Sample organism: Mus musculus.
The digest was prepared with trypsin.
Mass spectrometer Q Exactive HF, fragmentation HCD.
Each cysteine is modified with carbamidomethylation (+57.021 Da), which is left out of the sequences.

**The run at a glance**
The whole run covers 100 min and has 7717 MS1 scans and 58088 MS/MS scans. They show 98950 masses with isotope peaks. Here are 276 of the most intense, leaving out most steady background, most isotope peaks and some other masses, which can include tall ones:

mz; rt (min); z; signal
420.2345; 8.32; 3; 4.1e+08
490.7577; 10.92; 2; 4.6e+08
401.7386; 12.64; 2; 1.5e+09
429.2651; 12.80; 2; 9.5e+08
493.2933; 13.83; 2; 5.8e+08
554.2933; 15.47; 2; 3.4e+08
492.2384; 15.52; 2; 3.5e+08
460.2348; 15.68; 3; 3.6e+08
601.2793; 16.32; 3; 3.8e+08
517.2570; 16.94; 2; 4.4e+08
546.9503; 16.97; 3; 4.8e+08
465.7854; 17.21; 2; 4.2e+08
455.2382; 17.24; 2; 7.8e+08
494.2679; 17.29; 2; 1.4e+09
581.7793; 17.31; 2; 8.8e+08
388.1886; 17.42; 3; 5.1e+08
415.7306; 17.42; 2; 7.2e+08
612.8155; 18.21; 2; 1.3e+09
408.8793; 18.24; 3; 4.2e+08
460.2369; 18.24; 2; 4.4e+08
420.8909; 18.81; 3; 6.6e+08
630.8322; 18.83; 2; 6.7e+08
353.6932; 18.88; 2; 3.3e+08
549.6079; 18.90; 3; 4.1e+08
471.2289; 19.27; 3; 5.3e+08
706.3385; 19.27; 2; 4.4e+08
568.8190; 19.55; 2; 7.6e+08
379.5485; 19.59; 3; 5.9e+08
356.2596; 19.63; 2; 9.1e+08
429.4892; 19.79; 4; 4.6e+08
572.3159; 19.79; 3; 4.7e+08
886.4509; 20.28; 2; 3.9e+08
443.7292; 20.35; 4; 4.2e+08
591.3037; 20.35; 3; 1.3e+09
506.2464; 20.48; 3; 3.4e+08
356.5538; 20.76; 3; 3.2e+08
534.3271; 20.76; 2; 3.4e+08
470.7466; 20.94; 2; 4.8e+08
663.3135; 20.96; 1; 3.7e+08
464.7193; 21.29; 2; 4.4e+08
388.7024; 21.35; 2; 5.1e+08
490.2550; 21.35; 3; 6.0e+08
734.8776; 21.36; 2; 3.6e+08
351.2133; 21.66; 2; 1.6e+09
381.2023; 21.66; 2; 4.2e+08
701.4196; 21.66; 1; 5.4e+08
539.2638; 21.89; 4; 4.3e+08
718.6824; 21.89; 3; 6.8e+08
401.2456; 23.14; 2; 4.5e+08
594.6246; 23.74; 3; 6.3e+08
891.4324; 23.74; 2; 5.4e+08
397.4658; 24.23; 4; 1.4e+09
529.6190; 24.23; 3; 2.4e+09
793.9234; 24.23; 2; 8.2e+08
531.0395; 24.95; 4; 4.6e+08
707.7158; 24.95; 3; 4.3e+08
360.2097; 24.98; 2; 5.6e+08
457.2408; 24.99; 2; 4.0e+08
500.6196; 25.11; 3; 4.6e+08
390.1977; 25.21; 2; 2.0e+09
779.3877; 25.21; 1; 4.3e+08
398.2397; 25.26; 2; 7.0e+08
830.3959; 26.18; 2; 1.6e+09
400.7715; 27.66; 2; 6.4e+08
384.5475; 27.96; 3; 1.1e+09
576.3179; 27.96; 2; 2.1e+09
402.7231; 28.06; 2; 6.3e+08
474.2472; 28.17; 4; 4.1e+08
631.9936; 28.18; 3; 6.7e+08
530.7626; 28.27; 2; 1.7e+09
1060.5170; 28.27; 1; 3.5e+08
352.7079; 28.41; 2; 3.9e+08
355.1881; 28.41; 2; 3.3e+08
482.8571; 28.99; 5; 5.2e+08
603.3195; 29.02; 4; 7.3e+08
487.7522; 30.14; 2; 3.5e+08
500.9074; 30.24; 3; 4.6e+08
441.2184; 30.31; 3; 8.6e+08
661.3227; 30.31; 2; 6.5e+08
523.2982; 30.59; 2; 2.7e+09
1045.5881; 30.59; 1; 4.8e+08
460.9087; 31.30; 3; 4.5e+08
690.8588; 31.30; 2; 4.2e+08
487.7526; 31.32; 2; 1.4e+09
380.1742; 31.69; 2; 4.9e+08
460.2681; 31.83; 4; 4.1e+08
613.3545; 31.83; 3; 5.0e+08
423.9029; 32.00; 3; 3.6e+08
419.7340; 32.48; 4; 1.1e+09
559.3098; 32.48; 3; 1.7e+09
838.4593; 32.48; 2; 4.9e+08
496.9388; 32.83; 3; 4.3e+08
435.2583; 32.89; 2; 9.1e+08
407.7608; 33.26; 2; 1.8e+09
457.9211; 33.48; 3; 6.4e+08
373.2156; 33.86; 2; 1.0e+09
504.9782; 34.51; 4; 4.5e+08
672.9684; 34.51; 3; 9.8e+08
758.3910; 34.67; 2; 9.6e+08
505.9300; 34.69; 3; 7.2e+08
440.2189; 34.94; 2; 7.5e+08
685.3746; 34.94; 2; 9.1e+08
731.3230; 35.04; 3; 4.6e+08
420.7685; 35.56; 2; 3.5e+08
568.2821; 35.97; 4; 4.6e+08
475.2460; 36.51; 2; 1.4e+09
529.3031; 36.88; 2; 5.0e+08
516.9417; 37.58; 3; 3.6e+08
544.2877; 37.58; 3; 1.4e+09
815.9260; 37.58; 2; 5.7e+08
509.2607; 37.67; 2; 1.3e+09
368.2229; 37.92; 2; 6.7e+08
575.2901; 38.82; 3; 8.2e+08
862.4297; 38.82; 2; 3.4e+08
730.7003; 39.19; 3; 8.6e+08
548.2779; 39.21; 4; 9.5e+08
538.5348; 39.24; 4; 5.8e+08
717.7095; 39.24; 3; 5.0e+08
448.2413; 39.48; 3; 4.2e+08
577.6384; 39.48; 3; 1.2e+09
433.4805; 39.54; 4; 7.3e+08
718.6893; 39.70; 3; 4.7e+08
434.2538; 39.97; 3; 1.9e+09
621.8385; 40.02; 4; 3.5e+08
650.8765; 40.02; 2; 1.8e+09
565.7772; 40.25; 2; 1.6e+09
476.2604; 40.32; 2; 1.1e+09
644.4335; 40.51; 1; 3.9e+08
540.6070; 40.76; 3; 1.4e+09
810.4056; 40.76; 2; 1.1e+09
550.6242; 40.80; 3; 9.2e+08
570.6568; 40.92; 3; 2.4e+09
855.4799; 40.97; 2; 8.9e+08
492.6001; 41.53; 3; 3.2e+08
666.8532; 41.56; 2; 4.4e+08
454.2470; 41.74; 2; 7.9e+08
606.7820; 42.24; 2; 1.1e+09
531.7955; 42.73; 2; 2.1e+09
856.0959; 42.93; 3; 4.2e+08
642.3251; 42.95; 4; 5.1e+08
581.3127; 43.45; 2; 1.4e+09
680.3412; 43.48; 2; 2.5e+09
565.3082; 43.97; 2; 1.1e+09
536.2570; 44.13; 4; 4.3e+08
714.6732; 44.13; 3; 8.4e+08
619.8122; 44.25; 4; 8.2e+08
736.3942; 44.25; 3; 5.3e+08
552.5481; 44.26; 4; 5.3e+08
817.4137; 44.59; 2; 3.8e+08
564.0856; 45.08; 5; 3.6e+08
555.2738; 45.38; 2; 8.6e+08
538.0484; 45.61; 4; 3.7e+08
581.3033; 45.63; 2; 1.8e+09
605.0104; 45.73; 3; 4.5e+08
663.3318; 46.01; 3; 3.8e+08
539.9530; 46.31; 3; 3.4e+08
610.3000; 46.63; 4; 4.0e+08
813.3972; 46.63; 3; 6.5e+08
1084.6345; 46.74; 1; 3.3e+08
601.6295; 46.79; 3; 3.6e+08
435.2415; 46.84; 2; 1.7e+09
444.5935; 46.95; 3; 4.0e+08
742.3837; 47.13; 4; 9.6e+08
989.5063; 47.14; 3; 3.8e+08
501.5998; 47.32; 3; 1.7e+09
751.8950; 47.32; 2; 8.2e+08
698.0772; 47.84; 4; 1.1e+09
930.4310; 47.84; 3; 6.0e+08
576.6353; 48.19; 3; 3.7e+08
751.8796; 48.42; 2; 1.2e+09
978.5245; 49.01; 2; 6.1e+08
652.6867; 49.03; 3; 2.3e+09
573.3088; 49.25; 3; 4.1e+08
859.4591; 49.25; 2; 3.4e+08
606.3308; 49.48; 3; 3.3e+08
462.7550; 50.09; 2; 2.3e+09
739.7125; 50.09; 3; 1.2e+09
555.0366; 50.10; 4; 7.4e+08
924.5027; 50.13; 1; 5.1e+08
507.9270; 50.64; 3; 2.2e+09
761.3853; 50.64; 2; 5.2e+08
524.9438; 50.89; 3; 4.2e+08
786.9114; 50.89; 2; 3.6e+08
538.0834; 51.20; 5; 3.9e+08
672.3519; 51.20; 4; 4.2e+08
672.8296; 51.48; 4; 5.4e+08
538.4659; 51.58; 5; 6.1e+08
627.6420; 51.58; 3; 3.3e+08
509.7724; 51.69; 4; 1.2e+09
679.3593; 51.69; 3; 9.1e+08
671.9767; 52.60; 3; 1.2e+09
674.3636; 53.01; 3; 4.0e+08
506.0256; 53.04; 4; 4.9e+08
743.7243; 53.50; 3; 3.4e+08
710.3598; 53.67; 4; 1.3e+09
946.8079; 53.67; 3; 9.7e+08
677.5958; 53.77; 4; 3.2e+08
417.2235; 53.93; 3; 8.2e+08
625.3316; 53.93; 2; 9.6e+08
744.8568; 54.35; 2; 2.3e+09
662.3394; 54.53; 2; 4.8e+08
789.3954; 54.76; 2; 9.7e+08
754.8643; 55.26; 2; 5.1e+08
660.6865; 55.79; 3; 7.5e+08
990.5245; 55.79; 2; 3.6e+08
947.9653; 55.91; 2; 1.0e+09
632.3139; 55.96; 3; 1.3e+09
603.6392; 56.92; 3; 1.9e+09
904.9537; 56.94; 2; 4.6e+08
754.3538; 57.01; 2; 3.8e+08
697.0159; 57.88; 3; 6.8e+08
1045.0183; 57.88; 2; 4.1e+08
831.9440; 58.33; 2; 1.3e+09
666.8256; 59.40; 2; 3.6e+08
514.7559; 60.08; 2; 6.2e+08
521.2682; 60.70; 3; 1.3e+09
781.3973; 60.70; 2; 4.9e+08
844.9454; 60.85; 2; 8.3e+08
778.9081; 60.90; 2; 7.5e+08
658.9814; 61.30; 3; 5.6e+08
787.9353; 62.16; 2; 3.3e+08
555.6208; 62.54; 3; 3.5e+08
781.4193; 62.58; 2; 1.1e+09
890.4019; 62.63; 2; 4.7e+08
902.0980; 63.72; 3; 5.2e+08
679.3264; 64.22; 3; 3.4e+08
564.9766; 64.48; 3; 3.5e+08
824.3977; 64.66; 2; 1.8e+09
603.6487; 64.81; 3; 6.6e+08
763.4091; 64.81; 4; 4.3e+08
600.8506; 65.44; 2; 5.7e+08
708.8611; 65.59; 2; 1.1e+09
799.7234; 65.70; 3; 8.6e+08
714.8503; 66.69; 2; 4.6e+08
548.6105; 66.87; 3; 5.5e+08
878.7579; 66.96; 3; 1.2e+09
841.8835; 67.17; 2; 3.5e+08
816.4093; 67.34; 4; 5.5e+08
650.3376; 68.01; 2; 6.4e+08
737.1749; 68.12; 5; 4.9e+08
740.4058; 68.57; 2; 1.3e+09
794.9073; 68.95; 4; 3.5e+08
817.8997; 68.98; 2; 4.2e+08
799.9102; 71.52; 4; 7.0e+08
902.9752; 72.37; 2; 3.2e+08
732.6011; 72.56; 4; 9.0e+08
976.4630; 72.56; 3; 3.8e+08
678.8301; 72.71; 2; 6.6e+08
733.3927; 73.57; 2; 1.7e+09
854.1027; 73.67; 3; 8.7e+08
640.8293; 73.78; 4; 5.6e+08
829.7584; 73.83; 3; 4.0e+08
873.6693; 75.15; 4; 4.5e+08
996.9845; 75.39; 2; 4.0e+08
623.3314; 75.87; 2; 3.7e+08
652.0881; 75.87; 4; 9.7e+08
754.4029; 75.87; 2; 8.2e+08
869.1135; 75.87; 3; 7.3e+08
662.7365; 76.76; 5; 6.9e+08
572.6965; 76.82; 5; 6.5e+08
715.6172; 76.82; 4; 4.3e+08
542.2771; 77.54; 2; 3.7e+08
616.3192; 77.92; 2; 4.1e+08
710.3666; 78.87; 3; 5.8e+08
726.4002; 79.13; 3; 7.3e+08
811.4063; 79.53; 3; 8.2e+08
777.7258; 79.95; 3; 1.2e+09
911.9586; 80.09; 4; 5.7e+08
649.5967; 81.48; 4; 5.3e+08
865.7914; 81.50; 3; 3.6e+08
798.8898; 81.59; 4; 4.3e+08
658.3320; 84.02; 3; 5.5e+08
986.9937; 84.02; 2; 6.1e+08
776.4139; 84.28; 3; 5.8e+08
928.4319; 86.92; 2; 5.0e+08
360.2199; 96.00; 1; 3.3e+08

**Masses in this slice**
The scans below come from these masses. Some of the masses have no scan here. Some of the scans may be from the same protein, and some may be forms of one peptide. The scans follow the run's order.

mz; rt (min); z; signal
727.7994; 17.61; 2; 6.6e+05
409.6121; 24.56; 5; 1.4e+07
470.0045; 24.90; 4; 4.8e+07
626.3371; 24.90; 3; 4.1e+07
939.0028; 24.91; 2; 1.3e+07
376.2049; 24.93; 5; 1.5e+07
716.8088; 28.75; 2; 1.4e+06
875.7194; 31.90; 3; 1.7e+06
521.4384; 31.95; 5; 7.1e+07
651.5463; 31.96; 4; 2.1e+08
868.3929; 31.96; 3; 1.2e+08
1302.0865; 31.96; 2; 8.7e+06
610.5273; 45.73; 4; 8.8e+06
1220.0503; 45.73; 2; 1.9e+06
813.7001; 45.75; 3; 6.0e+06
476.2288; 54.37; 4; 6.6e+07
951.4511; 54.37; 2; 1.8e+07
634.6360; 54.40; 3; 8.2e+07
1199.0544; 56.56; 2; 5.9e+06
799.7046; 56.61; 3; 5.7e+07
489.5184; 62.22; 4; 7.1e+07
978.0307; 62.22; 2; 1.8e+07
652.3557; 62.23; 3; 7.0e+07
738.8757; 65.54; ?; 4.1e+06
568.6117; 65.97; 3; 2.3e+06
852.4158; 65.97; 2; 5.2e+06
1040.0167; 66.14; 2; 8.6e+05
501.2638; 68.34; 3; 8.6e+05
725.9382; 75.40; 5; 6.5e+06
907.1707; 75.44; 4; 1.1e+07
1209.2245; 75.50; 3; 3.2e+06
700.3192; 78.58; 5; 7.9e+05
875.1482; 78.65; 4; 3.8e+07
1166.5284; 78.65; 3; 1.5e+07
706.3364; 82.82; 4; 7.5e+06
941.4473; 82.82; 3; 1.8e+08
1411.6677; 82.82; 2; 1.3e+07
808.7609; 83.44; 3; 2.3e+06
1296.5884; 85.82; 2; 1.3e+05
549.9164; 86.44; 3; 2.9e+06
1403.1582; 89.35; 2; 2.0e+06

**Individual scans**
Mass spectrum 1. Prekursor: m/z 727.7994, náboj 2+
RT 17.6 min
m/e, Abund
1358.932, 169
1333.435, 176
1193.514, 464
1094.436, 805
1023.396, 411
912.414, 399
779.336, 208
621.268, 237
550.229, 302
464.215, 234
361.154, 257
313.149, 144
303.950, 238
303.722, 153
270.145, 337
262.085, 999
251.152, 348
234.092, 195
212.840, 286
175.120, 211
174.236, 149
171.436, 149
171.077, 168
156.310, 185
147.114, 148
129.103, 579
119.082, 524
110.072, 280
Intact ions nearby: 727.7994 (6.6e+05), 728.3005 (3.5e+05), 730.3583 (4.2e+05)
Best match: none found

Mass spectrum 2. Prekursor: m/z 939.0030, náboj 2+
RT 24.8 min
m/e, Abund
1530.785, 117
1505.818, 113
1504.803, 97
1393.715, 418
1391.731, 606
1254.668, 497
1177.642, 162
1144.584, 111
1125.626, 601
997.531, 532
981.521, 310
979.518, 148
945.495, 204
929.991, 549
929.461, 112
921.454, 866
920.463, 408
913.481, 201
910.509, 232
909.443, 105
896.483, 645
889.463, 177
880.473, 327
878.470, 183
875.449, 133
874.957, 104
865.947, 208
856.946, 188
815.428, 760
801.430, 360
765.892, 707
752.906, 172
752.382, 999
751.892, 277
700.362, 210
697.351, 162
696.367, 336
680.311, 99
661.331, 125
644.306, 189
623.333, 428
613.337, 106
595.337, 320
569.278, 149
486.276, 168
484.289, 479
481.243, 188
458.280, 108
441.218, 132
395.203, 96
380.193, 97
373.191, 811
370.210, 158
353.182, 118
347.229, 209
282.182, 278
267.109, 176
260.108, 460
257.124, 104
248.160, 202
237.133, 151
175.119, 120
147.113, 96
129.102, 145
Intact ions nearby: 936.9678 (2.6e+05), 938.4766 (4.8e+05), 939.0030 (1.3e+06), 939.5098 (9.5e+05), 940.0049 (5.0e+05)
Best match: VCLLHEKTPVSEHVTK - 99%
Protein: Albumin (Alb, P07724)
Identified fragments: 129.102 y1-H2O | 147.113 y1 | 237.133 internal HV | 248.160 y2 | 260.108 b2 | 267.109 internal HE | 347.229 y3 | 373.191 b3 | 380.193 internal LHE | 395.203 internal HEK | 458.280 a4 | 484.289 y4 | 486.276 b4 | 595.337 a5 | 613.337 y5 | 623.333 b5 | 696.367 y12^2 | 700.362 y6 | 752.382 b6 | 752.906 y13^2 | 765.892 b13^2 | 815.428 b14^2 | 856.946 b15-H2O^2 | 865.947 b15^2 | 878.470 y8-H2O | 880.473 b7 | 889.463 y15^2 | 896.483 y8 | 929.991 parent-H2O^2 | 979.518 y9-H2O | 981.521 b8 | 997.531 y9 | 1125.626 y10 | 1177.642 b10 | 1254.668 y11 | 1391.731 y12 | 1393.715 b12 | 1504.803 y13 | 1505.818 y13 13C | 1530.785 b13

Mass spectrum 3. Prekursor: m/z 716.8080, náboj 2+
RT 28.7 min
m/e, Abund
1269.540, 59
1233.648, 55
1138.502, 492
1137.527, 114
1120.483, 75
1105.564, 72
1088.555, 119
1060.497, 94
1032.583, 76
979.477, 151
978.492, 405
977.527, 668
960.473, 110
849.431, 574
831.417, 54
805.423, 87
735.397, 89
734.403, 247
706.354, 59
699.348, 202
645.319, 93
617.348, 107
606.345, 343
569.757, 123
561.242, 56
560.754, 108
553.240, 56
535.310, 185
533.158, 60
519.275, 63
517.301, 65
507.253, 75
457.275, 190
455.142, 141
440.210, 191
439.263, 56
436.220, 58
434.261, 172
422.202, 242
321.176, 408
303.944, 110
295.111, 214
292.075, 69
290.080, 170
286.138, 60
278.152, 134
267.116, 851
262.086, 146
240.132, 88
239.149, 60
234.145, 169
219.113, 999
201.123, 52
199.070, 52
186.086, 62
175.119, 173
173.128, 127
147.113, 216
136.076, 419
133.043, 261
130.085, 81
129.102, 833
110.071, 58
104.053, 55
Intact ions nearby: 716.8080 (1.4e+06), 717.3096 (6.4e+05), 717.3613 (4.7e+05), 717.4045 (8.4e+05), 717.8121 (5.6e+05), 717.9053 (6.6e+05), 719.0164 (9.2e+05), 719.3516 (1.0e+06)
Best match: YMCEN[Deamidated]QATISSK - 95%
Protein: Albumin (Alb, P07724)
Identified fragments: 104.053 Imm-M | 129.102 y1-H2O | 130.085 y1-NH3 | 133.043 Imm-C(cam) | 136.076 Imm-Y | 147.113 y1 | 173.128 internal IS-CO | 201.123 internal IS | 234.145 y2 | 262.086 internal CE-CO | 267.116 a2 | 290.080 internal CE | 295.111 b2 | 321.176 y3 | 434.261 y4 | 455.142 b3 | 517.301 y5-H2O | 535.310 y5 | 560.754 y10-H2O^2 | 561.242 y10-NH3^2 | 569.757 y10^2 | 606.345 y6 | 734.403 y7 | 831.417 y8-H2O | 849.431 y8 | 960.473 y9-H2O | 1120.483 y10-H2O | 1138.502 y10 | 1269.540 y11

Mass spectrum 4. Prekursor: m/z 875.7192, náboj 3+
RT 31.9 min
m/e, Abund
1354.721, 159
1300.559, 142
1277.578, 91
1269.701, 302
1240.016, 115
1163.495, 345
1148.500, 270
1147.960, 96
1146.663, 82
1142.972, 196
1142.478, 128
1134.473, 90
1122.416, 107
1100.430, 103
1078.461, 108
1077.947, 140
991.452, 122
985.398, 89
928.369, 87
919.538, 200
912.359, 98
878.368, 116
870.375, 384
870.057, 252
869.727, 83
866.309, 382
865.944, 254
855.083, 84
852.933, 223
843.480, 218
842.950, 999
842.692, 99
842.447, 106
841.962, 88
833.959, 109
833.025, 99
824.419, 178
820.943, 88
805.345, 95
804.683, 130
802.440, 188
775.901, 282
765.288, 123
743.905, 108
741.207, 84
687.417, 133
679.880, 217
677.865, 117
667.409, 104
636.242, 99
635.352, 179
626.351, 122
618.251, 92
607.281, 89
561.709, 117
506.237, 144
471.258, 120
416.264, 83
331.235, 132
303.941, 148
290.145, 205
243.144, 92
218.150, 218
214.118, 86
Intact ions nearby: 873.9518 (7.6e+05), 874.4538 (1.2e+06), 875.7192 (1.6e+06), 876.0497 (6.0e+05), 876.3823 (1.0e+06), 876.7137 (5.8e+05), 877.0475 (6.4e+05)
Best match: VNKECCHGDLLECADDRAELAK, carrying a sodium ion in place of a proton (+21.982 Da) at an undetermined site - 90%
Protein: Albumin (Alb, P07724)
Identified fragments: 214.118 b2 | 218.150 y2 | 331.235 y3 | 471.258 b4 | 561.709 b9^2 | 618.251 b10^2 | 687.417 y6 | 802.440 y7 | 804.683 y20^3 | 842.692 y21^3 | 869.727 parent-H2O^3 | 870.057 parent-NH3^3 | 912.359 b15^2 | 928.369 b7 | 985.398 b8 | 1077.947 y18^2 | 1122.416 b9 | 1142.478 y19^2 | 1142.972 y19^2 13C | 1147.960 b19^2 | 1240.016 b21^2 | 1277.578 y11

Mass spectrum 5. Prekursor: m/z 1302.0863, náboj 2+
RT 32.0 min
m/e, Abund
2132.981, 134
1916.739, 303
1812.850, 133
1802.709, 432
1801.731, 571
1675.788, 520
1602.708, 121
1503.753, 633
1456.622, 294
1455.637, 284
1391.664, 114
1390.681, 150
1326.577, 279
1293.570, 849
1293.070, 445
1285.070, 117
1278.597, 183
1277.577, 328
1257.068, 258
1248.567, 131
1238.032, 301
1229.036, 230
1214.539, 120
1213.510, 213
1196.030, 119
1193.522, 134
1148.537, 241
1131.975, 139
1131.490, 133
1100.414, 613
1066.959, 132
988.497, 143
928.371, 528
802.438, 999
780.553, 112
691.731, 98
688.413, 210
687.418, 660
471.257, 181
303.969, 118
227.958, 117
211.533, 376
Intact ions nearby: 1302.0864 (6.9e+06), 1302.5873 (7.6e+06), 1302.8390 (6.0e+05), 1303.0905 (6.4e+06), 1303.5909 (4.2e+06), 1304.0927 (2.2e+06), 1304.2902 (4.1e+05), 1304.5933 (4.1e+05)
Relative to scan 4, the neutral mass is about 21.98 Da lighter. Recurring here: that scan's b4, b7, y6, y7 and y11. Shifted by that mass, divided by the ion's charge: that scan's b9 to 1100.414, b21^2 to 1229.036, y18^2 to 1066.959, y19^2 to 1131.490.
Best match: VNKECCHGDLLECADDRAELAK - 99%
Protein: Albumin (Alb, P07724)
Identified fragments: 471.257 b4 | 687.418 y6 | 802.438 y7 | 928.371 b7 | 988.497 y9 | 1066.959 y18^2 | 1100.414 b9 | 1131.490 y19^2 | 1148.537 y10 | 1193.522 b20^2 | 1213.510 b10 | 1229.036 b21^2 | 1277.577 y11 | 1293.070 parent-H2O^2 | 1293.570 parent-NH3^2 | 1326.577 b11 | 1390.681 y12 | 1455.637 b12 | 1503.753 y13 | 1675.788 y15 | 1801.731 b15 | 1812.850 y16 | 1916.739 b16

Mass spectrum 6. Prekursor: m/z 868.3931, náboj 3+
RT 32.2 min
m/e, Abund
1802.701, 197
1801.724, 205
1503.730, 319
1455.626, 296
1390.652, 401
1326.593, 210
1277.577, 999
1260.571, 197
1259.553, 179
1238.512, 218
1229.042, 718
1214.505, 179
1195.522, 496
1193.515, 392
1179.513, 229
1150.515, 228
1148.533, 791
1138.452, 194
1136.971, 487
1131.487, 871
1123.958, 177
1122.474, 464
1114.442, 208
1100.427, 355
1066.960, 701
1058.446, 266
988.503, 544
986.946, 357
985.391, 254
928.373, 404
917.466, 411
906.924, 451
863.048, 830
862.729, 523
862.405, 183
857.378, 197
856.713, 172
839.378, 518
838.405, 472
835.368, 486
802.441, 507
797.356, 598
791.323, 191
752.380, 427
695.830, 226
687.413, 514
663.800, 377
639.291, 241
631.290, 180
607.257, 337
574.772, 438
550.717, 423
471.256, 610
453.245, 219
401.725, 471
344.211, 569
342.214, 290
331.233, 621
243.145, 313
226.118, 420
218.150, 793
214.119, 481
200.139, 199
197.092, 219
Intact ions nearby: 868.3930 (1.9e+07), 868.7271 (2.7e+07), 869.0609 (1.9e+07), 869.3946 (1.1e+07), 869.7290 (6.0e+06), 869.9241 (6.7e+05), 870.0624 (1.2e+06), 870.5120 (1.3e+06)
Same neutral mass as scan 5, at another charge and at about the same time. The peaks in common include that scan's y7, y9, y10, y11, y12, y13, y18^2 and y19^2.
Best match: VNKECCHGDLLECADDRAELAK - 99%
Protein: Albumin (Alb, P07724)
Identified fragments: 197.092 b2-NH3 | 200.139 y2-H2O | 214.119 b2 | 218.150 y2 | 243.145 internal NK | 331.233 y3 | 342.214 b3 | 344.211 y6^2 | 401.725 y7^2 | 453.245 b4-H2O | 471.256 b4 | 550.717 b9^2 | 574.772 y10^2 | 607.257 b10^2 | 631.290 b5 | 639.291 y11^2 | 663.800 b11^2 | 687.413 y6 | 695.830 y12^2 | 752.380 y13^2 | 791.323 b6 | 797.356 y20^3 | 802.441 y7 | 835.368 y21^3 | 838.405 y15^2 | 862.729 parent-NH3^3 | 906.924 y16^2 | 917.466 y8 | 928.373 b7 | 985.391 b8 | 986.946 y17^2 | 988.503 y9 | 1058.446 y18-NH3^2 | 1066.960 y18^2 | 1100.427 b9 | 1122.474 y19-H2O^2 | 1131.487 y19^2 | 1136.971 b19^2 | 1148.533 y10 | 1193.515 b20^2 | 1195.522 y20^2 | 1229.042 b21^2 | 1259.553 y11-H2O | 1277.577 y11 | 1326.593 b11 | 1390.652 y12 | 1455.626 b12 | 1503.730 y13 | 1801.724 b15

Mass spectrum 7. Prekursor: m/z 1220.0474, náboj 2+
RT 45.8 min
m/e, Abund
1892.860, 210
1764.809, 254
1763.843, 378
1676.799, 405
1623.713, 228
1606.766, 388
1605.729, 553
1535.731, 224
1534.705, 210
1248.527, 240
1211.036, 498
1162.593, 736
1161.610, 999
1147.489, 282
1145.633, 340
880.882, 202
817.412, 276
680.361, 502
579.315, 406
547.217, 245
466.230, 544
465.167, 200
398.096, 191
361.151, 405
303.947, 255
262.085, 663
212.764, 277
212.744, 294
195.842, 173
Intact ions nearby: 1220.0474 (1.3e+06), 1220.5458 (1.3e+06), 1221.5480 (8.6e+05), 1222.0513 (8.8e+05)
Best match: TCVADESAANCDKSLHTLFGDK - 99%
Protein: Albumin (Alb, P07724)
Identified fragments: 262.085 b2 | 361.151 b3 | 466.230 y4 | 547.217 b5 | 579.315 y5 | 680.361 y6 | 817.412 y7 | 1145.633 y10 | 1211.036 parent-H2O^2 | 1534.705 y13 | 1676.799 y15 | 1763.843 y16 | 1892.860 y17

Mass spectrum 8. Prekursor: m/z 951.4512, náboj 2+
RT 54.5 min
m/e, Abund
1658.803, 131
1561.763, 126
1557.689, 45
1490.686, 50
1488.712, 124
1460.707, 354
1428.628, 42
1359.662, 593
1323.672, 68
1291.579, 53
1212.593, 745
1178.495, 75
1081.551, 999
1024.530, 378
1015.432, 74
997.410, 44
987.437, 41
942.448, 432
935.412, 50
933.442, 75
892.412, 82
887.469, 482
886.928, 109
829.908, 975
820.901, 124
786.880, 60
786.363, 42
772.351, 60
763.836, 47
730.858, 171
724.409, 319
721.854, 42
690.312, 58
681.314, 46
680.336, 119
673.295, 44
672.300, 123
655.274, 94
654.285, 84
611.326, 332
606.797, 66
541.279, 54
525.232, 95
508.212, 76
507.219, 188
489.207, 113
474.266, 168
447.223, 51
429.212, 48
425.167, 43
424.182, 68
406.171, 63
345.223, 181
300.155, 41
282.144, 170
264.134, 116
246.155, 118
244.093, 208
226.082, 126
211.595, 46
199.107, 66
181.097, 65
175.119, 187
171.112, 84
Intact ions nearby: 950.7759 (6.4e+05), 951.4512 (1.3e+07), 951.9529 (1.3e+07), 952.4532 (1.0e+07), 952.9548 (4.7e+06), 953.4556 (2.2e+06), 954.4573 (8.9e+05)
Best match: ENPTTFMGHYLHEVAR - 99%
Protein: Albumin (Alb, P07724)
Identified fragments: 171.112 internal VA | 175.119 y1 | 181.097 internal PT-H2O | 199.107 internal PT | 226.082 b2-H2O | 244.093 b2 | 246.155 y2 | 282.144 internal PTT-H2O | 300.155 internal PTT | 345.223 y3 | 424.182 b4-H2O | 425.167 b4-NH3 | 447.223 internal PTTF | 474.266 y4 | 525.232 b5-H2O | 541.279 y9^2 | 606.797 y10^2 | 611.326 y5 | 672.300 b6-H2O | 680.336 y11^2 | 690.312 b6 | 721.854 y12-H2O^2 | 724.409 y6 | 730.858 y12^2 | 820.901 y14-H2O^2 | 829.908 y14^2 | 886.928 y15^2 | 887.469 y7 | 942.448 parent-H2O^2 | 987.437 a9 | 997.410 b9-H2O | 1015.432 b9 | 1024.530 y8 | 1081.551 y9 | 1178.495 b10 | 1212.593 y10 | 1291.579 b11 | 1359.662 y11 | 1428.628 b12 | 1460.707 y12 | 1557.689 b13 | 1561.763 y13 | 1658.803 y14

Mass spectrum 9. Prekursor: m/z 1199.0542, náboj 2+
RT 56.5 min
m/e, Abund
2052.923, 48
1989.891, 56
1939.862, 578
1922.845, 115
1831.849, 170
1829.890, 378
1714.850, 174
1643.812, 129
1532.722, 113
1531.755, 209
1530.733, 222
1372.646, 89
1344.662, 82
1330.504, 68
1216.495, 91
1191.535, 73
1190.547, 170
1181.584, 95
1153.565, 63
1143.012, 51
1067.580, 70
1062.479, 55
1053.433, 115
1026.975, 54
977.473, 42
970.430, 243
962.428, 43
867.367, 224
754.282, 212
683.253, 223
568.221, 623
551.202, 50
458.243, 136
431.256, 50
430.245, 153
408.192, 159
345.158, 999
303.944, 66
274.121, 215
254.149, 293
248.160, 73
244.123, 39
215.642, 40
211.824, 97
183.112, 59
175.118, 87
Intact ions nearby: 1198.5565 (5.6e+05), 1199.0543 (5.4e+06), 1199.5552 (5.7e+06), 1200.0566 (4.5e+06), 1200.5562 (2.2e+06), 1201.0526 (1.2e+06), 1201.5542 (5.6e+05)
Best match: LCAIPNLRENYGELADCCTK - 99%
Protein: Albumin (Alb, P07724)
Identified fragments: 248.160 y2 | 274.121 b2 | 345.158 b3 | 408.192 y3 | 430.245 a4 | 458.243 b4 | 551.202 y4-NH3 | 568.221 y4 | 683.253 y5 | 754.282 y6 | 867.367 y7 | 970.430 y16^2 | 1026.975 y17^2 | 1053.433 y9 | 1062.479 y18^2 | 1190.547 parent-NH3^2 | 1216.495 y10 | 1344.662 b11 | 1530.733 b13 | 1643.812 b14 | 1714.850 b15 | 1829.890 b16 | 1922.845 y16-NH3 | 1939.862 y16 | 1989.891 b17 | 2052.923 y17

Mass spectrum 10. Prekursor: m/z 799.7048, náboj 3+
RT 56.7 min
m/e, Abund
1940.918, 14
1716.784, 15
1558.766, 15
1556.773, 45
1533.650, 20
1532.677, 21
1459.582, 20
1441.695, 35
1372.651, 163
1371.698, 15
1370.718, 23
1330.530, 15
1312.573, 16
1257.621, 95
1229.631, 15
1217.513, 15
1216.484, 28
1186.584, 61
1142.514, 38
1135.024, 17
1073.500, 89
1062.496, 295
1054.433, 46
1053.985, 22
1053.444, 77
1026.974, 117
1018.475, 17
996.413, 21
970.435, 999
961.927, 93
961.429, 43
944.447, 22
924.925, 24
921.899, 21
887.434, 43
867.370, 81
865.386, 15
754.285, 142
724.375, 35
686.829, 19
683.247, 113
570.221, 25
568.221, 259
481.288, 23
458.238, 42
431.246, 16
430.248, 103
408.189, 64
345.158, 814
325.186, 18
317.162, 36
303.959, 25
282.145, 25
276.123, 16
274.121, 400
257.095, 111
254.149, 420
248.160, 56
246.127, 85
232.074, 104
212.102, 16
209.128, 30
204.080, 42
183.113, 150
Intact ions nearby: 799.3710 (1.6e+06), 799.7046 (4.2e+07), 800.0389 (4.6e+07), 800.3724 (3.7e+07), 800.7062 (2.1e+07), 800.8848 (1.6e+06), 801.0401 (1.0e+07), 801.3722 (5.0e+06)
Same neutral mass as scan 9, at another charge and at about the same time. Shared peaks include that scan's y5, y6, y7, y9, y10, y16^2, y17^2 and y18^2.
Best match: LCAIPNLRENYGELADCCTK - 99%
Protein: Albumin (Alb, P07724)
Identified fragments: 204.080 internal CA-CO | 212.102 internal PN | 232.074 internal CA | 246.127 a2 | 248.160 y2 | 274.121 b2 | 317.162 a3 | 325.186 internal IPN | 345.158 b3 | 408.189 y3 | 430.248 a4 | 458.238 b4 | 481.288 internal PNLR | 568.221 y4 | 683.247 y5 | 724.375 internal PNLREN | 754.285 y6 | 867.370 y7 | 921.899 y15^2 | 961.429 y16-H2O^2 | 961.927 y16-NH3^2 | 970.435 y16^2 | 996.413 y8 | 1026.974 y17^2 | 1053.444 y9 | 1053.985 y18-NH3^2 | 1062.496 y18^2 | 1142.514 y19^2 | 1216.484 y10 | 1330.530 y11 | 1459.582 y12

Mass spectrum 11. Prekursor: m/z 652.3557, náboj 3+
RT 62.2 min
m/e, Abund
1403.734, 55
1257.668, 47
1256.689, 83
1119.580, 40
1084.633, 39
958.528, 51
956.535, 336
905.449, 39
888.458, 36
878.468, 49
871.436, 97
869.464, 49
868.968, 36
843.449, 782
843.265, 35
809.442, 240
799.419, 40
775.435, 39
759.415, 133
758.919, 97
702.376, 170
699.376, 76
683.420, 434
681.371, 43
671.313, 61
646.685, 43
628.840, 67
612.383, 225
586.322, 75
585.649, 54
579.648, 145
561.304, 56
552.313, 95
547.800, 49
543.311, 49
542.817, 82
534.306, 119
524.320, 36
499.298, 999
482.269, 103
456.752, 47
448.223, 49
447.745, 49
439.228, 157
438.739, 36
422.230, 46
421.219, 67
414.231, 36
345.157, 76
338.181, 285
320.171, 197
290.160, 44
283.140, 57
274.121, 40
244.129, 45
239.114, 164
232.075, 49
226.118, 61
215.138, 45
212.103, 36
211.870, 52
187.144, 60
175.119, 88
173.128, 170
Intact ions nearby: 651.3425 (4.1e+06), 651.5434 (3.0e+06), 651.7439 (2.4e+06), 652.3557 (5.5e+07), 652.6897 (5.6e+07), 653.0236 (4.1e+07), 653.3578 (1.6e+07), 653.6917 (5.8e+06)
Best match: SLHTLFGDKLCAIPNLR - 99%
Protein: Albumin (Alb, P07724)
Identified fragments: 173.128 a2 | 175.119 y1 | 187.144 internal TL-CO | 212.103 internal PN | 215.138 internal TL | 232.075 internal CA | 239.114 internal HT | 244.129 internal DK | 274.121 internal LC | 320.171 b3-H2O | 338.181 b3 | 345.157 internal LCA | 421.219 b4-H2O | 422.230 y7^2 | 439.228 b4 | 482.269 y4-NH3 | 499.298 y4 | 524.320 a5 | 534.306 b5-H2O | 542.817 y9^2 | 547.800 b10-H2O^2 | 552.313 b5 | 585.649 y15^3 | 612.383 y5 | 628.840 y11^2 | 646.685 parent-NH3^3 | 681.371 b6-H2O | 683.420 y6 | 699.376 b6 | 702.376 y12^2 | 758.919 y13^2 | 759.415 y13^2 13C | 809.442 y14^2 | 843.449 y7 | 868.968 y15-H2O^2 | 869.464 y15-NH3^2 | 871.436 b8 | 956.535 y8 | 1084.633 y9 | 1256.689 y11 | 1403.734 y12

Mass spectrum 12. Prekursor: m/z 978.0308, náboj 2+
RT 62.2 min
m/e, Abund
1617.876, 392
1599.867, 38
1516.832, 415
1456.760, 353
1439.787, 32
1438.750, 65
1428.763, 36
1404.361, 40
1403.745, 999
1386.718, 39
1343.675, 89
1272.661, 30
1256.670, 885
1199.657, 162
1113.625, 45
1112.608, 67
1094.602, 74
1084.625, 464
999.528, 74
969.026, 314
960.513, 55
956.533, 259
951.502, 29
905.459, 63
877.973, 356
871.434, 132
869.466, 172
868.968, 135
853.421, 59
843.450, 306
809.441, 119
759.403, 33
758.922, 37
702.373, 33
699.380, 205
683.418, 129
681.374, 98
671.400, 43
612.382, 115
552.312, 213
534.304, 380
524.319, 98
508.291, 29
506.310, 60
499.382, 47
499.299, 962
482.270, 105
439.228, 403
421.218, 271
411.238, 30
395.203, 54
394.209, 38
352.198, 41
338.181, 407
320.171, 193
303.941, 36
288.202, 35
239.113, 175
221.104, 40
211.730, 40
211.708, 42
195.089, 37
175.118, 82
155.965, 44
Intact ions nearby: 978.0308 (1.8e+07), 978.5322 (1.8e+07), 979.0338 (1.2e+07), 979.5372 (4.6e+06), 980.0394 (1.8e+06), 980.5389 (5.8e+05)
Same neutral mass as scan 11, at another charge and at about the same time. Recurring here: that scan's y7, y8, y9, y11, y12, y12^2, y13^2 and y14^2.
Best match: SLHTLFGDKLCAIPNLR - 99%
Protein: Albumin (Alb, P07724)
Identified fragments: 175.118 y1 | 221.104 internal HT-H2O | 239.113 internal HT | 288.202 y2 | 320.171 b3-H2O | 338.181 b3 | 352.198 internal LHT | 421.218 b4-H2O | 439.228 b4 | 482.270 y4-NH3 | 499.299 y4 | 524.319 a5 | 534.304 b5-H2O | 552.312 b5 | 612.382 y5 | 681.374 b6-H2O | 683.418 y6 | 699.380 b6 | 702.373 y12^2 | 758.922 y13^2 | 809.441 y14^2 | 843.450 y7 | 853.421 b8-H2O | 868.968 y15-H2O^2 | 869.466 y15-H2O^2 13C | 871.434 b8 | 877.973 y15^2 | 956.533 y8 | 969.026 parent-H2O^2 | 999.528 b9 | 1084.625 y9 | 1094.602 b10-H2O | 1112.608 b10 | 1199.657 y10 | 1256.670 y11 | 1343.675 b12 | 1386.718 y12-NH3 | 1403.745 y12 | 1428.763 a13 | 1438.750 b13-H2O | 1456.760 b13 | 1516.832 y13 | 1599.867 y14-H2O | 1617.876 y14

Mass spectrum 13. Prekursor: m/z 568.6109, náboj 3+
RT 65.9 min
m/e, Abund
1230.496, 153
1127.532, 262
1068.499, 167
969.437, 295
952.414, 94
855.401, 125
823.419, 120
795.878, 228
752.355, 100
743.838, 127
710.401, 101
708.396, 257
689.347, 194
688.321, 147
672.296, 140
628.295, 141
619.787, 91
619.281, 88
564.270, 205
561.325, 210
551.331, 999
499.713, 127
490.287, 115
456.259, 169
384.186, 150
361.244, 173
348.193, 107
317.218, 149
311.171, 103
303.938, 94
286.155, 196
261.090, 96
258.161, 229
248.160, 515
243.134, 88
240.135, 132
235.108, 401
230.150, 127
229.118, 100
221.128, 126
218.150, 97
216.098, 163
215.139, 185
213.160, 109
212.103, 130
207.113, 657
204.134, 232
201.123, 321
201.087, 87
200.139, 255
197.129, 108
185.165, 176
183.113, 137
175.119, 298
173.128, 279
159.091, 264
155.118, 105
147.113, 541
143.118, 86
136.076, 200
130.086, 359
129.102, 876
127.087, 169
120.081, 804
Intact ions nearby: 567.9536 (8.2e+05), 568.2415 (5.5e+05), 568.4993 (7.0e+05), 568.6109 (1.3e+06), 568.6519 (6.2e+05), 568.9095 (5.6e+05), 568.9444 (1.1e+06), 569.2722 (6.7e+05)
Best match: LSQTFPNADFAEITK plus a sodium ion in place of a proton (+21.982 Da), site not determined - 90%
Protein: Albumin (Alb, P07724)
Identified fragments: 120.081 Imm-F | 129.102 y1-H2O | 130.086 y1-NH3 | 147.113 y1 | 173.128 a2 | 183.113 b2-H2O | 201.123 b2 | 230.150 y2-H2O | 248.160 y2 | 311.171 b3-H2O | 361.244 y3 | 490.287 y4 | 561.325 y5 | 564.270 y10^2 | 708.396 y6 | 743.838 y13-NH3^2 | 752.355 y13^2 | 795.878 y14^2 | 1127.532 y10

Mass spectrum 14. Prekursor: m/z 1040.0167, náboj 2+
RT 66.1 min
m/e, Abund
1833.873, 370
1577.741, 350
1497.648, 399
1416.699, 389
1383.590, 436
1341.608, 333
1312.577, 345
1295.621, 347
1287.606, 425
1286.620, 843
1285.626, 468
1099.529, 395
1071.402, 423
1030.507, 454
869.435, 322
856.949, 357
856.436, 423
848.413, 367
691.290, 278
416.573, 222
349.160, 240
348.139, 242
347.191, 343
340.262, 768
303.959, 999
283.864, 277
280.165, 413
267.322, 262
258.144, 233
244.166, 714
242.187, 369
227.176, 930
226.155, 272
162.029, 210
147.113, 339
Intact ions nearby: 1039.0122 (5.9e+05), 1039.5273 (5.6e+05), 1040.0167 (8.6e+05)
Best match: no confident match

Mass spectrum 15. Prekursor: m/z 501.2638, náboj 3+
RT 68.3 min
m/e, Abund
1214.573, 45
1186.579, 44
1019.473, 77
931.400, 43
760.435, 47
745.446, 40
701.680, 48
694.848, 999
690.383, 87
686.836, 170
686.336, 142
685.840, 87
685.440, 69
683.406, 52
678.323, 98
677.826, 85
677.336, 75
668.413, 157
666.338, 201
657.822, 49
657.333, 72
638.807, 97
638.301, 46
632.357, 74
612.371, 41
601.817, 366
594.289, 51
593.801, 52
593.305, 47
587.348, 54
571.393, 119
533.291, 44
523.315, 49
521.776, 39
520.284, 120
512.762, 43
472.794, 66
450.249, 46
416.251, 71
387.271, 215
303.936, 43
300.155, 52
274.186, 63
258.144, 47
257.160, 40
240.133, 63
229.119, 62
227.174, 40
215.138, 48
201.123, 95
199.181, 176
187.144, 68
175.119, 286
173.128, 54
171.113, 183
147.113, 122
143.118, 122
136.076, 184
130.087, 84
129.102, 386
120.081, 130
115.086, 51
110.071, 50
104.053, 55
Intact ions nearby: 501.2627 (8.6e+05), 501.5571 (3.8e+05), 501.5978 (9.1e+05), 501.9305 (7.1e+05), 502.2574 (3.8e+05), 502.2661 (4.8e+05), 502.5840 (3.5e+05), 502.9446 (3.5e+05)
Best match: unassigned

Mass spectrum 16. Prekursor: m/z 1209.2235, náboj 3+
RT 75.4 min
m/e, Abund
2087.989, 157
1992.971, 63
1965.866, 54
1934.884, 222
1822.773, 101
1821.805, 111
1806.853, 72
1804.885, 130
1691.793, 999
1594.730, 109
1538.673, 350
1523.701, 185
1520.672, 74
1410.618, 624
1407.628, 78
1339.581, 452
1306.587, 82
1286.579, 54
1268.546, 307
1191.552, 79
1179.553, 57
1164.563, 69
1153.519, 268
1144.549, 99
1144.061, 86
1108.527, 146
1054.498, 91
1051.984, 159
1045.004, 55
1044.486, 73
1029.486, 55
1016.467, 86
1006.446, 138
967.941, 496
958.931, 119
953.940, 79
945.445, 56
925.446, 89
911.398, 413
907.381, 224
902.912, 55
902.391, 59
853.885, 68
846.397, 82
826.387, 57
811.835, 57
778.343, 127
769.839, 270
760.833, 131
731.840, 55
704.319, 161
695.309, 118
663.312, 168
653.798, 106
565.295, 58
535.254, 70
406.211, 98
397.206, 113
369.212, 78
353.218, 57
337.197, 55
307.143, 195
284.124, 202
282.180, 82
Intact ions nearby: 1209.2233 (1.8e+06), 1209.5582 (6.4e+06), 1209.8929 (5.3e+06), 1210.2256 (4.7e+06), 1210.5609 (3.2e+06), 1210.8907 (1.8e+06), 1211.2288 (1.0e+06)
Best match: KAHCLSEVEHDTMPADLPAIAADFVEDQEVCK - 99%
Protein: Albumin (Alb, P07724)
Identified fragments: 282.180 internal LPA | 284.124 internal PAD | 307.143 y2 | 337.197 b3 | 353.218 internal PAIA | 397.206 internal PADL | 406.211 y3 | 535.254 y4 | 565.295 internal PADLPA | 653.798 b11^2 | 663.312 y5 | 695.309 b12-H2O^2 | 704.319 b12^2 | 760.833 b13-H2O^2 | 769.839 b13^2 | 778.343 y6 | 826.387 b7 | 846.397 y15^2 | 853.885 b15^2 | 902.391 b16-H2O^2 | 907.381 y7 | 911.398 b16^2 | 925.446 b8 | 958.931 b17-H2O^2 | 967.941 b17^2 | 1006.446 y8 | 1016.467 b18^2 | 1051.984 b19^2 | 1054.498 b9 | 1108.527 b20^2 | 1153.519 y9 | 1179.553 b22^2 | 1191.552 b10 | 1268.546 y10 | 1286.579 y23^2 | 1306.587 b11 | 1339.581 y11 | 1407.628 b12 | 1410.618 y12 | 1520.672 b13-H2O | 1523.701 y13 | 1538.673 b13 | 1594.730 y14 | 1691.793 y15 | 1804.885 y16 | 1821.805 b16 | 1934.884 b17 | 2087.989 y19

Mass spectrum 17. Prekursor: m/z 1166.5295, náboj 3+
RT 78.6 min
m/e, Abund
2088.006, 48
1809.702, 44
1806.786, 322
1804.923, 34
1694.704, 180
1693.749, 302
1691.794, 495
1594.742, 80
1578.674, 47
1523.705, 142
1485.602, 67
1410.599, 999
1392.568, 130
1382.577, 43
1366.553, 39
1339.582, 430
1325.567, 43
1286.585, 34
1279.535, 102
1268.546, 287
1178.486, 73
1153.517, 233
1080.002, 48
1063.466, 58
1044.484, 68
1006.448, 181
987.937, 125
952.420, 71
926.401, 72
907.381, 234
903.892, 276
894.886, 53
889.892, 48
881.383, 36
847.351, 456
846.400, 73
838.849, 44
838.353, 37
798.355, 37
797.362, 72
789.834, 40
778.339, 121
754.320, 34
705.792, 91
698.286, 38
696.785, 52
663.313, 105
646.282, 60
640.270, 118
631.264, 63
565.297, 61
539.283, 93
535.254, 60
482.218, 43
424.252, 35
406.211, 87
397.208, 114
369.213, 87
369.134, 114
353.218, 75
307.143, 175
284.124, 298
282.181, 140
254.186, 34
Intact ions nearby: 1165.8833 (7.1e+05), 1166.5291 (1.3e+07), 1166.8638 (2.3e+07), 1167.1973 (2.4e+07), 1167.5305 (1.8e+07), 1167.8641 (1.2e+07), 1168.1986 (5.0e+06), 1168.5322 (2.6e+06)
Relative to scan 16, this peptide measures about 128.08 Da lighter. Recurring here: that scan's y10, y11, y13, y14, y15, y15^2, y19 and y23^2. Shifted by that mass: scan 16's b8 to 797.362 (b7 here), b9 to 926.401 (b8 here), b10 to 1063.466 (b9 here), b11 to 1178.486 (b10 here), b12 to 1279.535 (b11 here).
Best match: AHCLSEVEHDTMPADLPAIAADFVEDQEVCK - 99%
Protein: Albumin (Alb, P07724)
Identified fragments: 282.181 internal LPA | 284.124 internal PAD | 307.143 y2 | 353.218 internal PAIA | 369.134 b3 | 397.208 internal PADL | 406.211 y3 | 424.252 internal PAIAA | 482.218 b4 | 535.254 y4 | 539.283 internal PAIAAD | 565.297 internal PADLPA | 631.264 b11-H2O^2 | 640.270 b11^2 | 646.282 y5-NH3 | 663.313 y5 | 696.785 b12-H2O^2 | 698.286 b6 | 705.792 b12^2 | 754.320 b13^2 | 778.339 y6 | 789.834 b14^2 | 797.362 b7 | 838.353 b15-H2O^2 | 838.849 b15-H2O^2 13C | 846.400 y15^2 | 847.351 b15^2 | 894.886 b16-H2O^2 | 903.892 b16^2 | 907.381 y7 | 926.401 b8 | 952.420 b17^2 | 987.937 b18^2 | 1006.448 y8 | 1044.484 b19^2 | 1063.466 b9 | 1080.002 b20^2 | 1153.517 y9 | 1178.486 b10 | 1268.546 y10 | 1279.535 b11 | 1286.585 y23^2 | 1339.582 y11 | 1392.568 b12-H2O | 1523.705 y13 | 1578.674 b14 | 1594.742 y14 | 1691.794 y15 | 1806.786 b16 | 2088.006 y19

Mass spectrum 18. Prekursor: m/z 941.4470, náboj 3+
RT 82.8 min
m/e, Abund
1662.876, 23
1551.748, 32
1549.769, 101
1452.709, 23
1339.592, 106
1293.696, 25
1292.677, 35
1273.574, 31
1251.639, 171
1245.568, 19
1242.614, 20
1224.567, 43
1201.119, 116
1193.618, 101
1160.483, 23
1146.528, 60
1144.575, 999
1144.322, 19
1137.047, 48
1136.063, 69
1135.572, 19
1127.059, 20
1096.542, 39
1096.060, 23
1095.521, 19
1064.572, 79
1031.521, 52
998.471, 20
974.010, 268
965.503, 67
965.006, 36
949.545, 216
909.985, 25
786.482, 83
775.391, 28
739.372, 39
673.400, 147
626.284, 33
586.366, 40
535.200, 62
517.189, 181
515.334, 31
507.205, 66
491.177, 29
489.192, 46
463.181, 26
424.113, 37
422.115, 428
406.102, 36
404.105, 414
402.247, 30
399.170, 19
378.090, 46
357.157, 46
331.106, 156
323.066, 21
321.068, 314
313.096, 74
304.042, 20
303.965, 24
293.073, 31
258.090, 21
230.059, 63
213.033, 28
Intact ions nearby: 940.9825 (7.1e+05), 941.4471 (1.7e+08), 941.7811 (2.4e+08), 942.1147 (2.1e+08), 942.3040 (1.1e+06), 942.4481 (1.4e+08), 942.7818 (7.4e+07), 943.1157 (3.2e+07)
Best match: CCTLPEDQRLPCVEDYLSAILNR - 99%
Protein: Albumin (Alb, P07724)
Identified fragments: 258.090 internal PC | 293.073 a2 | 321.068 b2 | 357.157 internal PCV | 402.247 y3 | 404.105 b3-H2O | 422.115 b3 | 507.205 a4 | 515.334 y4 | 517.189 b4-H2O | 535.200 b4 | 586.366 y5 | 673.400 y6 | 739.372 internal PEDQRL | 775.391 y13^2 | 786.482 y7 | 909.985 y15^2 | 949.545 y8 | 965.006 y16-H2O^2 | 965.503 y16-NH3^2 | 974.010 y16^2 | 1031.521 y17^2 | 1064.572 y9 | 1096.060 y18^2 | 1135.572 y19-H2O^2 | 1136.063 y19-NH3^2 | 1144.575 y19^2 | 1160.483 b9 | 1193.618 y10 | 1201.119 y20^2 | 1242.614 y21-H2O^2 | 1245.568 a10 | 1251.639 y21^2 | 1273.574 b10 | 1292.677 y11 | 1452.709 y12 | 1549.769 y13 | 1662.876 y14

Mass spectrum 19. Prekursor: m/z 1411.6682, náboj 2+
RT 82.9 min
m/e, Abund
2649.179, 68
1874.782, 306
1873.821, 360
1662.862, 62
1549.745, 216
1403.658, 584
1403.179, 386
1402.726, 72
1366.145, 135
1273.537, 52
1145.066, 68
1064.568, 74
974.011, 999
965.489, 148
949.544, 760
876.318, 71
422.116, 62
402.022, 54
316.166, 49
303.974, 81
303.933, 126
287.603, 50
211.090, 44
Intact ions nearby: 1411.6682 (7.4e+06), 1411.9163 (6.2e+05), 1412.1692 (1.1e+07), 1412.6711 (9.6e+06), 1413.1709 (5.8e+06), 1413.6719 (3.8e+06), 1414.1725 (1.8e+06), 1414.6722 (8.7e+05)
The same neutral mass as scan 18, in a different charge state and at about the same time. Recurring here: scan 18's b3, y8, y9, y13, y14 and y16^2.
Best match: CCTLPEDQRLPCVEDYLSAILNR - 90%
Protein: Albumin (Alb, P07724)
Identified fragments: 422.116 b3 | 876.318 b7 | 949.544 y8 | 965.489 y16-NH3^2 | 974.011 y16^2 | 1064.568 y9 | 1403.179 parent-NH3^2 | 1549.745 y13 | 1662.862 y14 | 1873.821 b15

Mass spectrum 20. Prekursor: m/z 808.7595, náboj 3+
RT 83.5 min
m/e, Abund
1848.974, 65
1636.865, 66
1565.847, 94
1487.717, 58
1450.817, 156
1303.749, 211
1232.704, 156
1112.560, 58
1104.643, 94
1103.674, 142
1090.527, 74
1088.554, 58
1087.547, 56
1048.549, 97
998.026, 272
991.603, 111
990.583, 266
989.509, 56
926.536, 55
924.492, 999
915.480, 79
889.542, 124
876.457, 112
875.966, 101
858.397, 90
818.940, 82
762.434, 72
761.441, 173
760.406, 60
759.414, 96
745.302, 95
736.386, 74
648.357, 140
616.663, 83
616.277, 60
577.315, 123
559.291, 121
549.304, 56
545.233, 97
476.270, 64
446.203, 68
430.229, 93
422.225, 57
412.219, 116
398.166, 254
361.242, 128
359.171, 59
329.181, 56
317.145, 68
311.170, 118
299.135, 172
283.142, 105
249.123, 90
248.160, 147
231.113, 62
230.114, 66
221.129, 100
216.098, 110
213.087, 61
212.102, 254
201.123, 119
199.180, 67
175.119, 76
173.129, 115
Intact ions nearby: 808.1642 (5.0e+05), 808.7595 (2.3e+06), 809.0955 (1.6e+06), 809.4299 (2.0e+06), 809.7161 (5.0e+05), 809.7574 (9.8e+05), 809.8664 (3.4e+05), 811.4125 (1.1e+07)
Against scan 13, this peptide measures about 720.45 Da heavier. Shared peaks include that scan's b2, y2 and y3.
Best match: LSQTFPNADFAEITKLATDLTK - 99%
Protein: Albumin (Alb, P07724)
Identified fragments: 173.129 a2 | 201.123 b2 | 212.102 internal PN | 216.098 internal SQ | 221.129 internal TF-CO | 230.114 internal QT | 231.113 internal TF-H2O | 248.160 y2 | 249.123 internal TF | 283.142 internal PNA | 299.135 internal SQT-H2O | 311.170 b3-H2O | 317.145 internal SQT | 329.181 b3 | 359.171 internal FPN | 361.242 y3 | 398.166 internal PNAD | 412.219 b4-H2O | 430.229 b4 | 476.270 y4 | 545.233 internal PNADF | 559.291 b5-H2O | 577.315 y5 | 648.357 y6 | 761.441 y7 | 818.940 y15^2 | 875.966 y16^2 | 889.542 y8 | 915.480 b17-H2O^2 | 924.492 b17^2 | 989.509 y18-NH3^2 | 990.583 y9 | 998.026 y18^2 | 1048.549 y19^2 | 1103.674 y10 | 1232.704 y11 | 1303.749 y12 | 1450.817 y13 | 1565.847 y14 | 1636.865 y15

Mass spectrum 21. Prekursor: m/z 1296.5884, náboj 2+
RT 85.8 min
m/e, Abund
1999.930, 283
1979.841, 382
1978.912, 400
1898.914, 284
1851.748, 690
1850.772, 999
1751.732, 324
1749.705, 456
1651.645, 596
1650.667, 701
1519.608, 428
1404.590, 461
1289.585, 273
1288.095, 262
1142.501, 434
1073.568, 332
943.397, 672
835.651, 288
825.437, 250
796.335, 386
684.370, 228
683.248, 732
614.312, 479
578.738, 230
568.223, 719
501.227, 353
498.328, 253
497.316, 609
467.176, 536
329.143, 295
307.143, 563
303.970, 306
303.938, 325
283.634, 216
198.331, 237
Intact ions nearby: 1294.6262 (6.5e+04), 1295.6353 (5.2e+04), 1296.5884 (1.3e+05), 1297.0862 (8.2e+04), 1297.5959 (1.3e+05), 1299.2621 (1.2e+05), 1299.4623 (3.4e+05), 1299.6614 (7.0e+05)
Best match: ATAEQLKTVMDDFAQFLDTCCK - 99%
Protein: Albumin (Alb, P07724)
Identified fragments: 307.143 y2 | 329.143 internal AEQ | 467.176 y3 | 501.227 b5 | 568.223 y4 | 614.312 b6 | 683.248 y5 | 796.335 y6 | 825.437 b8-H2O | 943.397 y7 | 1073.568 b10 | 1142.501 y9 | 1288.095 parent-NH3^2 | 1289.585 y10 | 1404.590 y11 | 1519.608 y12 | 1650.667 y13 | 1749.705 y14 | 1850.772 y15

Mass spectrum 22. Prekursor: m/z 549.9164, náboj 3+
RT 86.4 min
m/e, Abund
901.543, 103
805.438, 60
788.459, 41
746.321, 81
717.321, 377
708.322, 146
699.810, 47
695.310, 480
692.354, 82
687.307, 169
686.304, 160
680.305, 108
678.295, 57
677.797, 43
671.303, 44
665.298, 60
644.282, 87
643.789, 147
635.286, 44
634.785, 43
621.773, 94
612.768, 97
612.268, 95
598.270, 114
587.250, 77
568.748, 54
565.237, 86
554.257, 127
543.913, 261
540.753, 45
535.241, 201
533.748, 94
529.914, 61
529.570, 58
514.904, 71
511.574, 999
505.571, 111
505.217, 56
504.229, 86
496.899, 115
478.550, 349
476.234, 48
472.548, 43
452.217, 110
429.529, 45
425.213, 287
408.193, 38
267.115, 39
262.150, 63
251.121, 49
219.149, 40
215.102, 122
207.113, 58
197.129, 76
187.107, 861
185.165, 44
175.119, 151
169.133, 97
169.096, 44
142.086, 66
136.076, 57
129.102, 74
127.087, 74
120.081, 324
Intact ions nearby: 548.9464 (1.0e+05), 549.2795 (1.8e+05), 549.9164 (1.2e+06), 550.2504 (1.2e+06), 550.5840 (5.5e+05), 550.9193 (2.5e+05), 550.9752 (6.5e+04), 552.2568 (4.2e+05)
Best match: DVFLGTFLYEYSR, carrying a calcium ion in place of two protons (+37.947 Da) at an undetermined site - 90%
Protein: Albumin (Alb, P07724)
Identified fragments: 120.081 Imm-F | 136.076 Imm-Y | 175.119 y1 | 187.107 a2 | 215.102 b2 | 262.150 y2 | 425.213 y3 | 429.529 y10^3 | 478.550 y11^3 | 511.574 y12^3 | 543.913 parent-H2O^3 | 587.250 y9^2 | 634.785 y10-H2O^2 | 635.286 y10-H2O^2 13C | 643.789 y10^2 | 708.322 y11-H2O^2 | 717.321 y11^2

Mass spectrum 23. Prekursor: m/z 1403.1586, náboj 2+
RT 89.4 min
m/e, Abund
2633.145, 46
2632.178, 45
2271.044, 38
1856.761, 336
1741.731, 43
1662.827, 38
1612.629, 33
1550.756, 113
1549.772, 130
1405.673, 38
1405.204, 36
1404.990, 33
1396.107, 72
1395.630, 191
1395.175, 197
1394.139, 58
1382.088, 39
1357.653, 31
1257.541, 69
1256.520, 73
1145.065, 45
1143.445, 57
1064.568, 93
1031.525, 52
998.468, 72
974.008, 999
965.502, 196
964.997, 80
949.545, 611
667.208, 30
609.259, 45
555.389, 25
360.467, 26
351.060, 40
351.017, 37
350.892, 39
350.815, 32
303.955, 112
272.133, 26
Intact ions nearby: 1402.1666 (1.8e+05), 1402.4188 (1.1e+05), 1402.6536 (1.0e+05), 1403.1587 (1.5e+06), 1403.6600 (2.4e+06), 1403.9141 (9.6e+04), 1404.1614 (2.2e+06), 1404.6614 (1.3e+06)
Best match: no confident match

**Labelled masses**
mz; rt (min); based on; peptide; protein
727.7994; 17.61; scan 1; unknown; -
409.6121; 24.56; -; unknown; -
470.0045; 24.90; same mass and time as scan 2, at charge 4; VCLLHEKTPVSEHVTK; Alb
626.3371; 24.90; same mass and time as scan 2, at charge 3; VCLLHEKTPVSEHVTK; Alb
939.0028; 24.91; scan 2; VCLLHEKTPVSEHVTK; Alb
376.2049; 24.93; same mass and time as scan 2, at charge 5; VCLLHEKTPVSEHVTK; Alb
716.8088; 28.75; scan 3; YMCEN[Deamidated]QATISSK; Alb
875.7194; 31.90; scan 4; VNKECCHGDLLECADDRAELAK with a sodium ion in place of a proton (+21.982 Da) (unlocalised); Alb
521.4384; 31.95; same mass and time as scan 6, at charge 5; VNKECCHGDLLECADDRAELAK; Alb
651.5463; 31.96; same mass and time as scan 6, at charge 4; VNKECCHGDLLECADDRAELAK; Alb
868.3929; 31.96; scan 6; VNKECCHGDLLECADDRAELAK; Alb
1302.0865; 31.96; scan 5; VNKECCHGDLLECADDRAELAK; Alb
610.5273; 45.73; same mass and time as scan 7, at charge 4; TCVADESAANCDKSLHTLFGDK; Alb
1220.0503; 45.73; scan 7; TCVADESAANCDKSLHTLFGDK; Alb
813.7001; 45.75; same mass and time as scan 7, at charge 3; TCVADESAANCDKSLHTLFGDK; Alb
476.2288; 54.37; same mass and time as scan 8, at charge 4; ENPTTFMGHYLHEVAR; Alb
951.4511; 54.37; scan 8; ENPTTFMGHYLHEVAR; Alb
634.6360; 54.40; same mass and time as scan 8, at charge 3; ENPTTFMGHYLHEVAR; Alb
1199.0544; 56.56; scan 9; LCAIPNLRENYGELADCCTK; Alb
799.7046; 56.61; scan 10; LCAIPNLRENYGELADCCTK; Alb
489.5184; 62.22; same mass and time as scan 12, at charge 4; SLHTLFGDKLCAIPNLR; Alb
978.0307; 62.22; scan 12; SLHTLFGDKLCAIPNLR; Alb
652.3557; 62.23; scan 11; SLHTLFGDKLCAIPNLR; Alb
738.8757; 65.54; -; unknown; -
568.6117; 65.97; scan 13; LSQTFPNADFAEITK with a sodium ion in place of a proton (+21.982 Da) (unlocalised); Alb
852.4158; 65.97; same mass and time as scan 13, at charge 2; LSQTFPNADFAEITK and a sodium ion in place of a proton (+21.982 Da), position not fixed by the fragments; Alb
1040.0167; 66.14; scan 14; unknown; -
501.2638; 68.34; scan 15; unknown; -
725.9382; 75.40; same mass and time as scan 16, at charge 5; KAHCLSEVEHDTMPADLPAIAADFVEDQEVCK; Alb
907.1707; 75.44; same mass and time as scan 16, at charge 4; KAHCLSEVEHDTMPADLPAIAADFVEDQEVCK; Alb
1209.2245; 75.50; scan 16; KAHCLSEVEHDTMPADLPAIAADFVEDQEVCK; Alb
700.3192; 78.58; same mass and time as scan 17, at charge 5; AHCLSEVEHDTMPADLPAIAADFVEDQEVCK; Alb
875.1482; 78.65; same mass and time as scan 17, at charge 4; AHCLSEVEHDTMPADLPAIAADFVEDQEVCK; Alb
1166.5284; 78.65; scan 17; AHCLSEVEHDTMPADLPAIAADFVEDQEVCK; Alb
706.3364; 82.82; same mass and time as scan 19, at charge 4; CCTLPEDQRLPCVEDYLSAILNR; Alb
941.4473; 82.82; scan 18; CCTLPEDQRLPCVEDYLSAILNR; Alb
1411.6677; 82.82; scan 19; CCTLPEDQRLPCVEDYLSAILNR; Alb
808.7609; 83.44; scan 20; LSQTFPNADFAEITKLATDLTK; Alb
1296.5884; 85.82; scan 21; ATAEQLKTVMDDFAQFLDTCCK; Alb
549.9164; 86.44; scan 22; DVFLGTFLYEYSR + a calcium ion in place of two protons (+37.947 Da) (site open); Alb
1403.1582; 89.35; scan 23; unknown; -

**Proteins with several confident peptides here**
- Scans 2, 3, 4, 5, 6, 7, 8, 9, 10, 11, 12, 13, 16, 17, 18, 19, 20, 21 and 22: 14 peptides of Albumin (Alb, P07724). These scans cover residues 76-117, 153-168, 243-298, 310-341, 348-360, 461-499 and 563-584 of its 608 residues.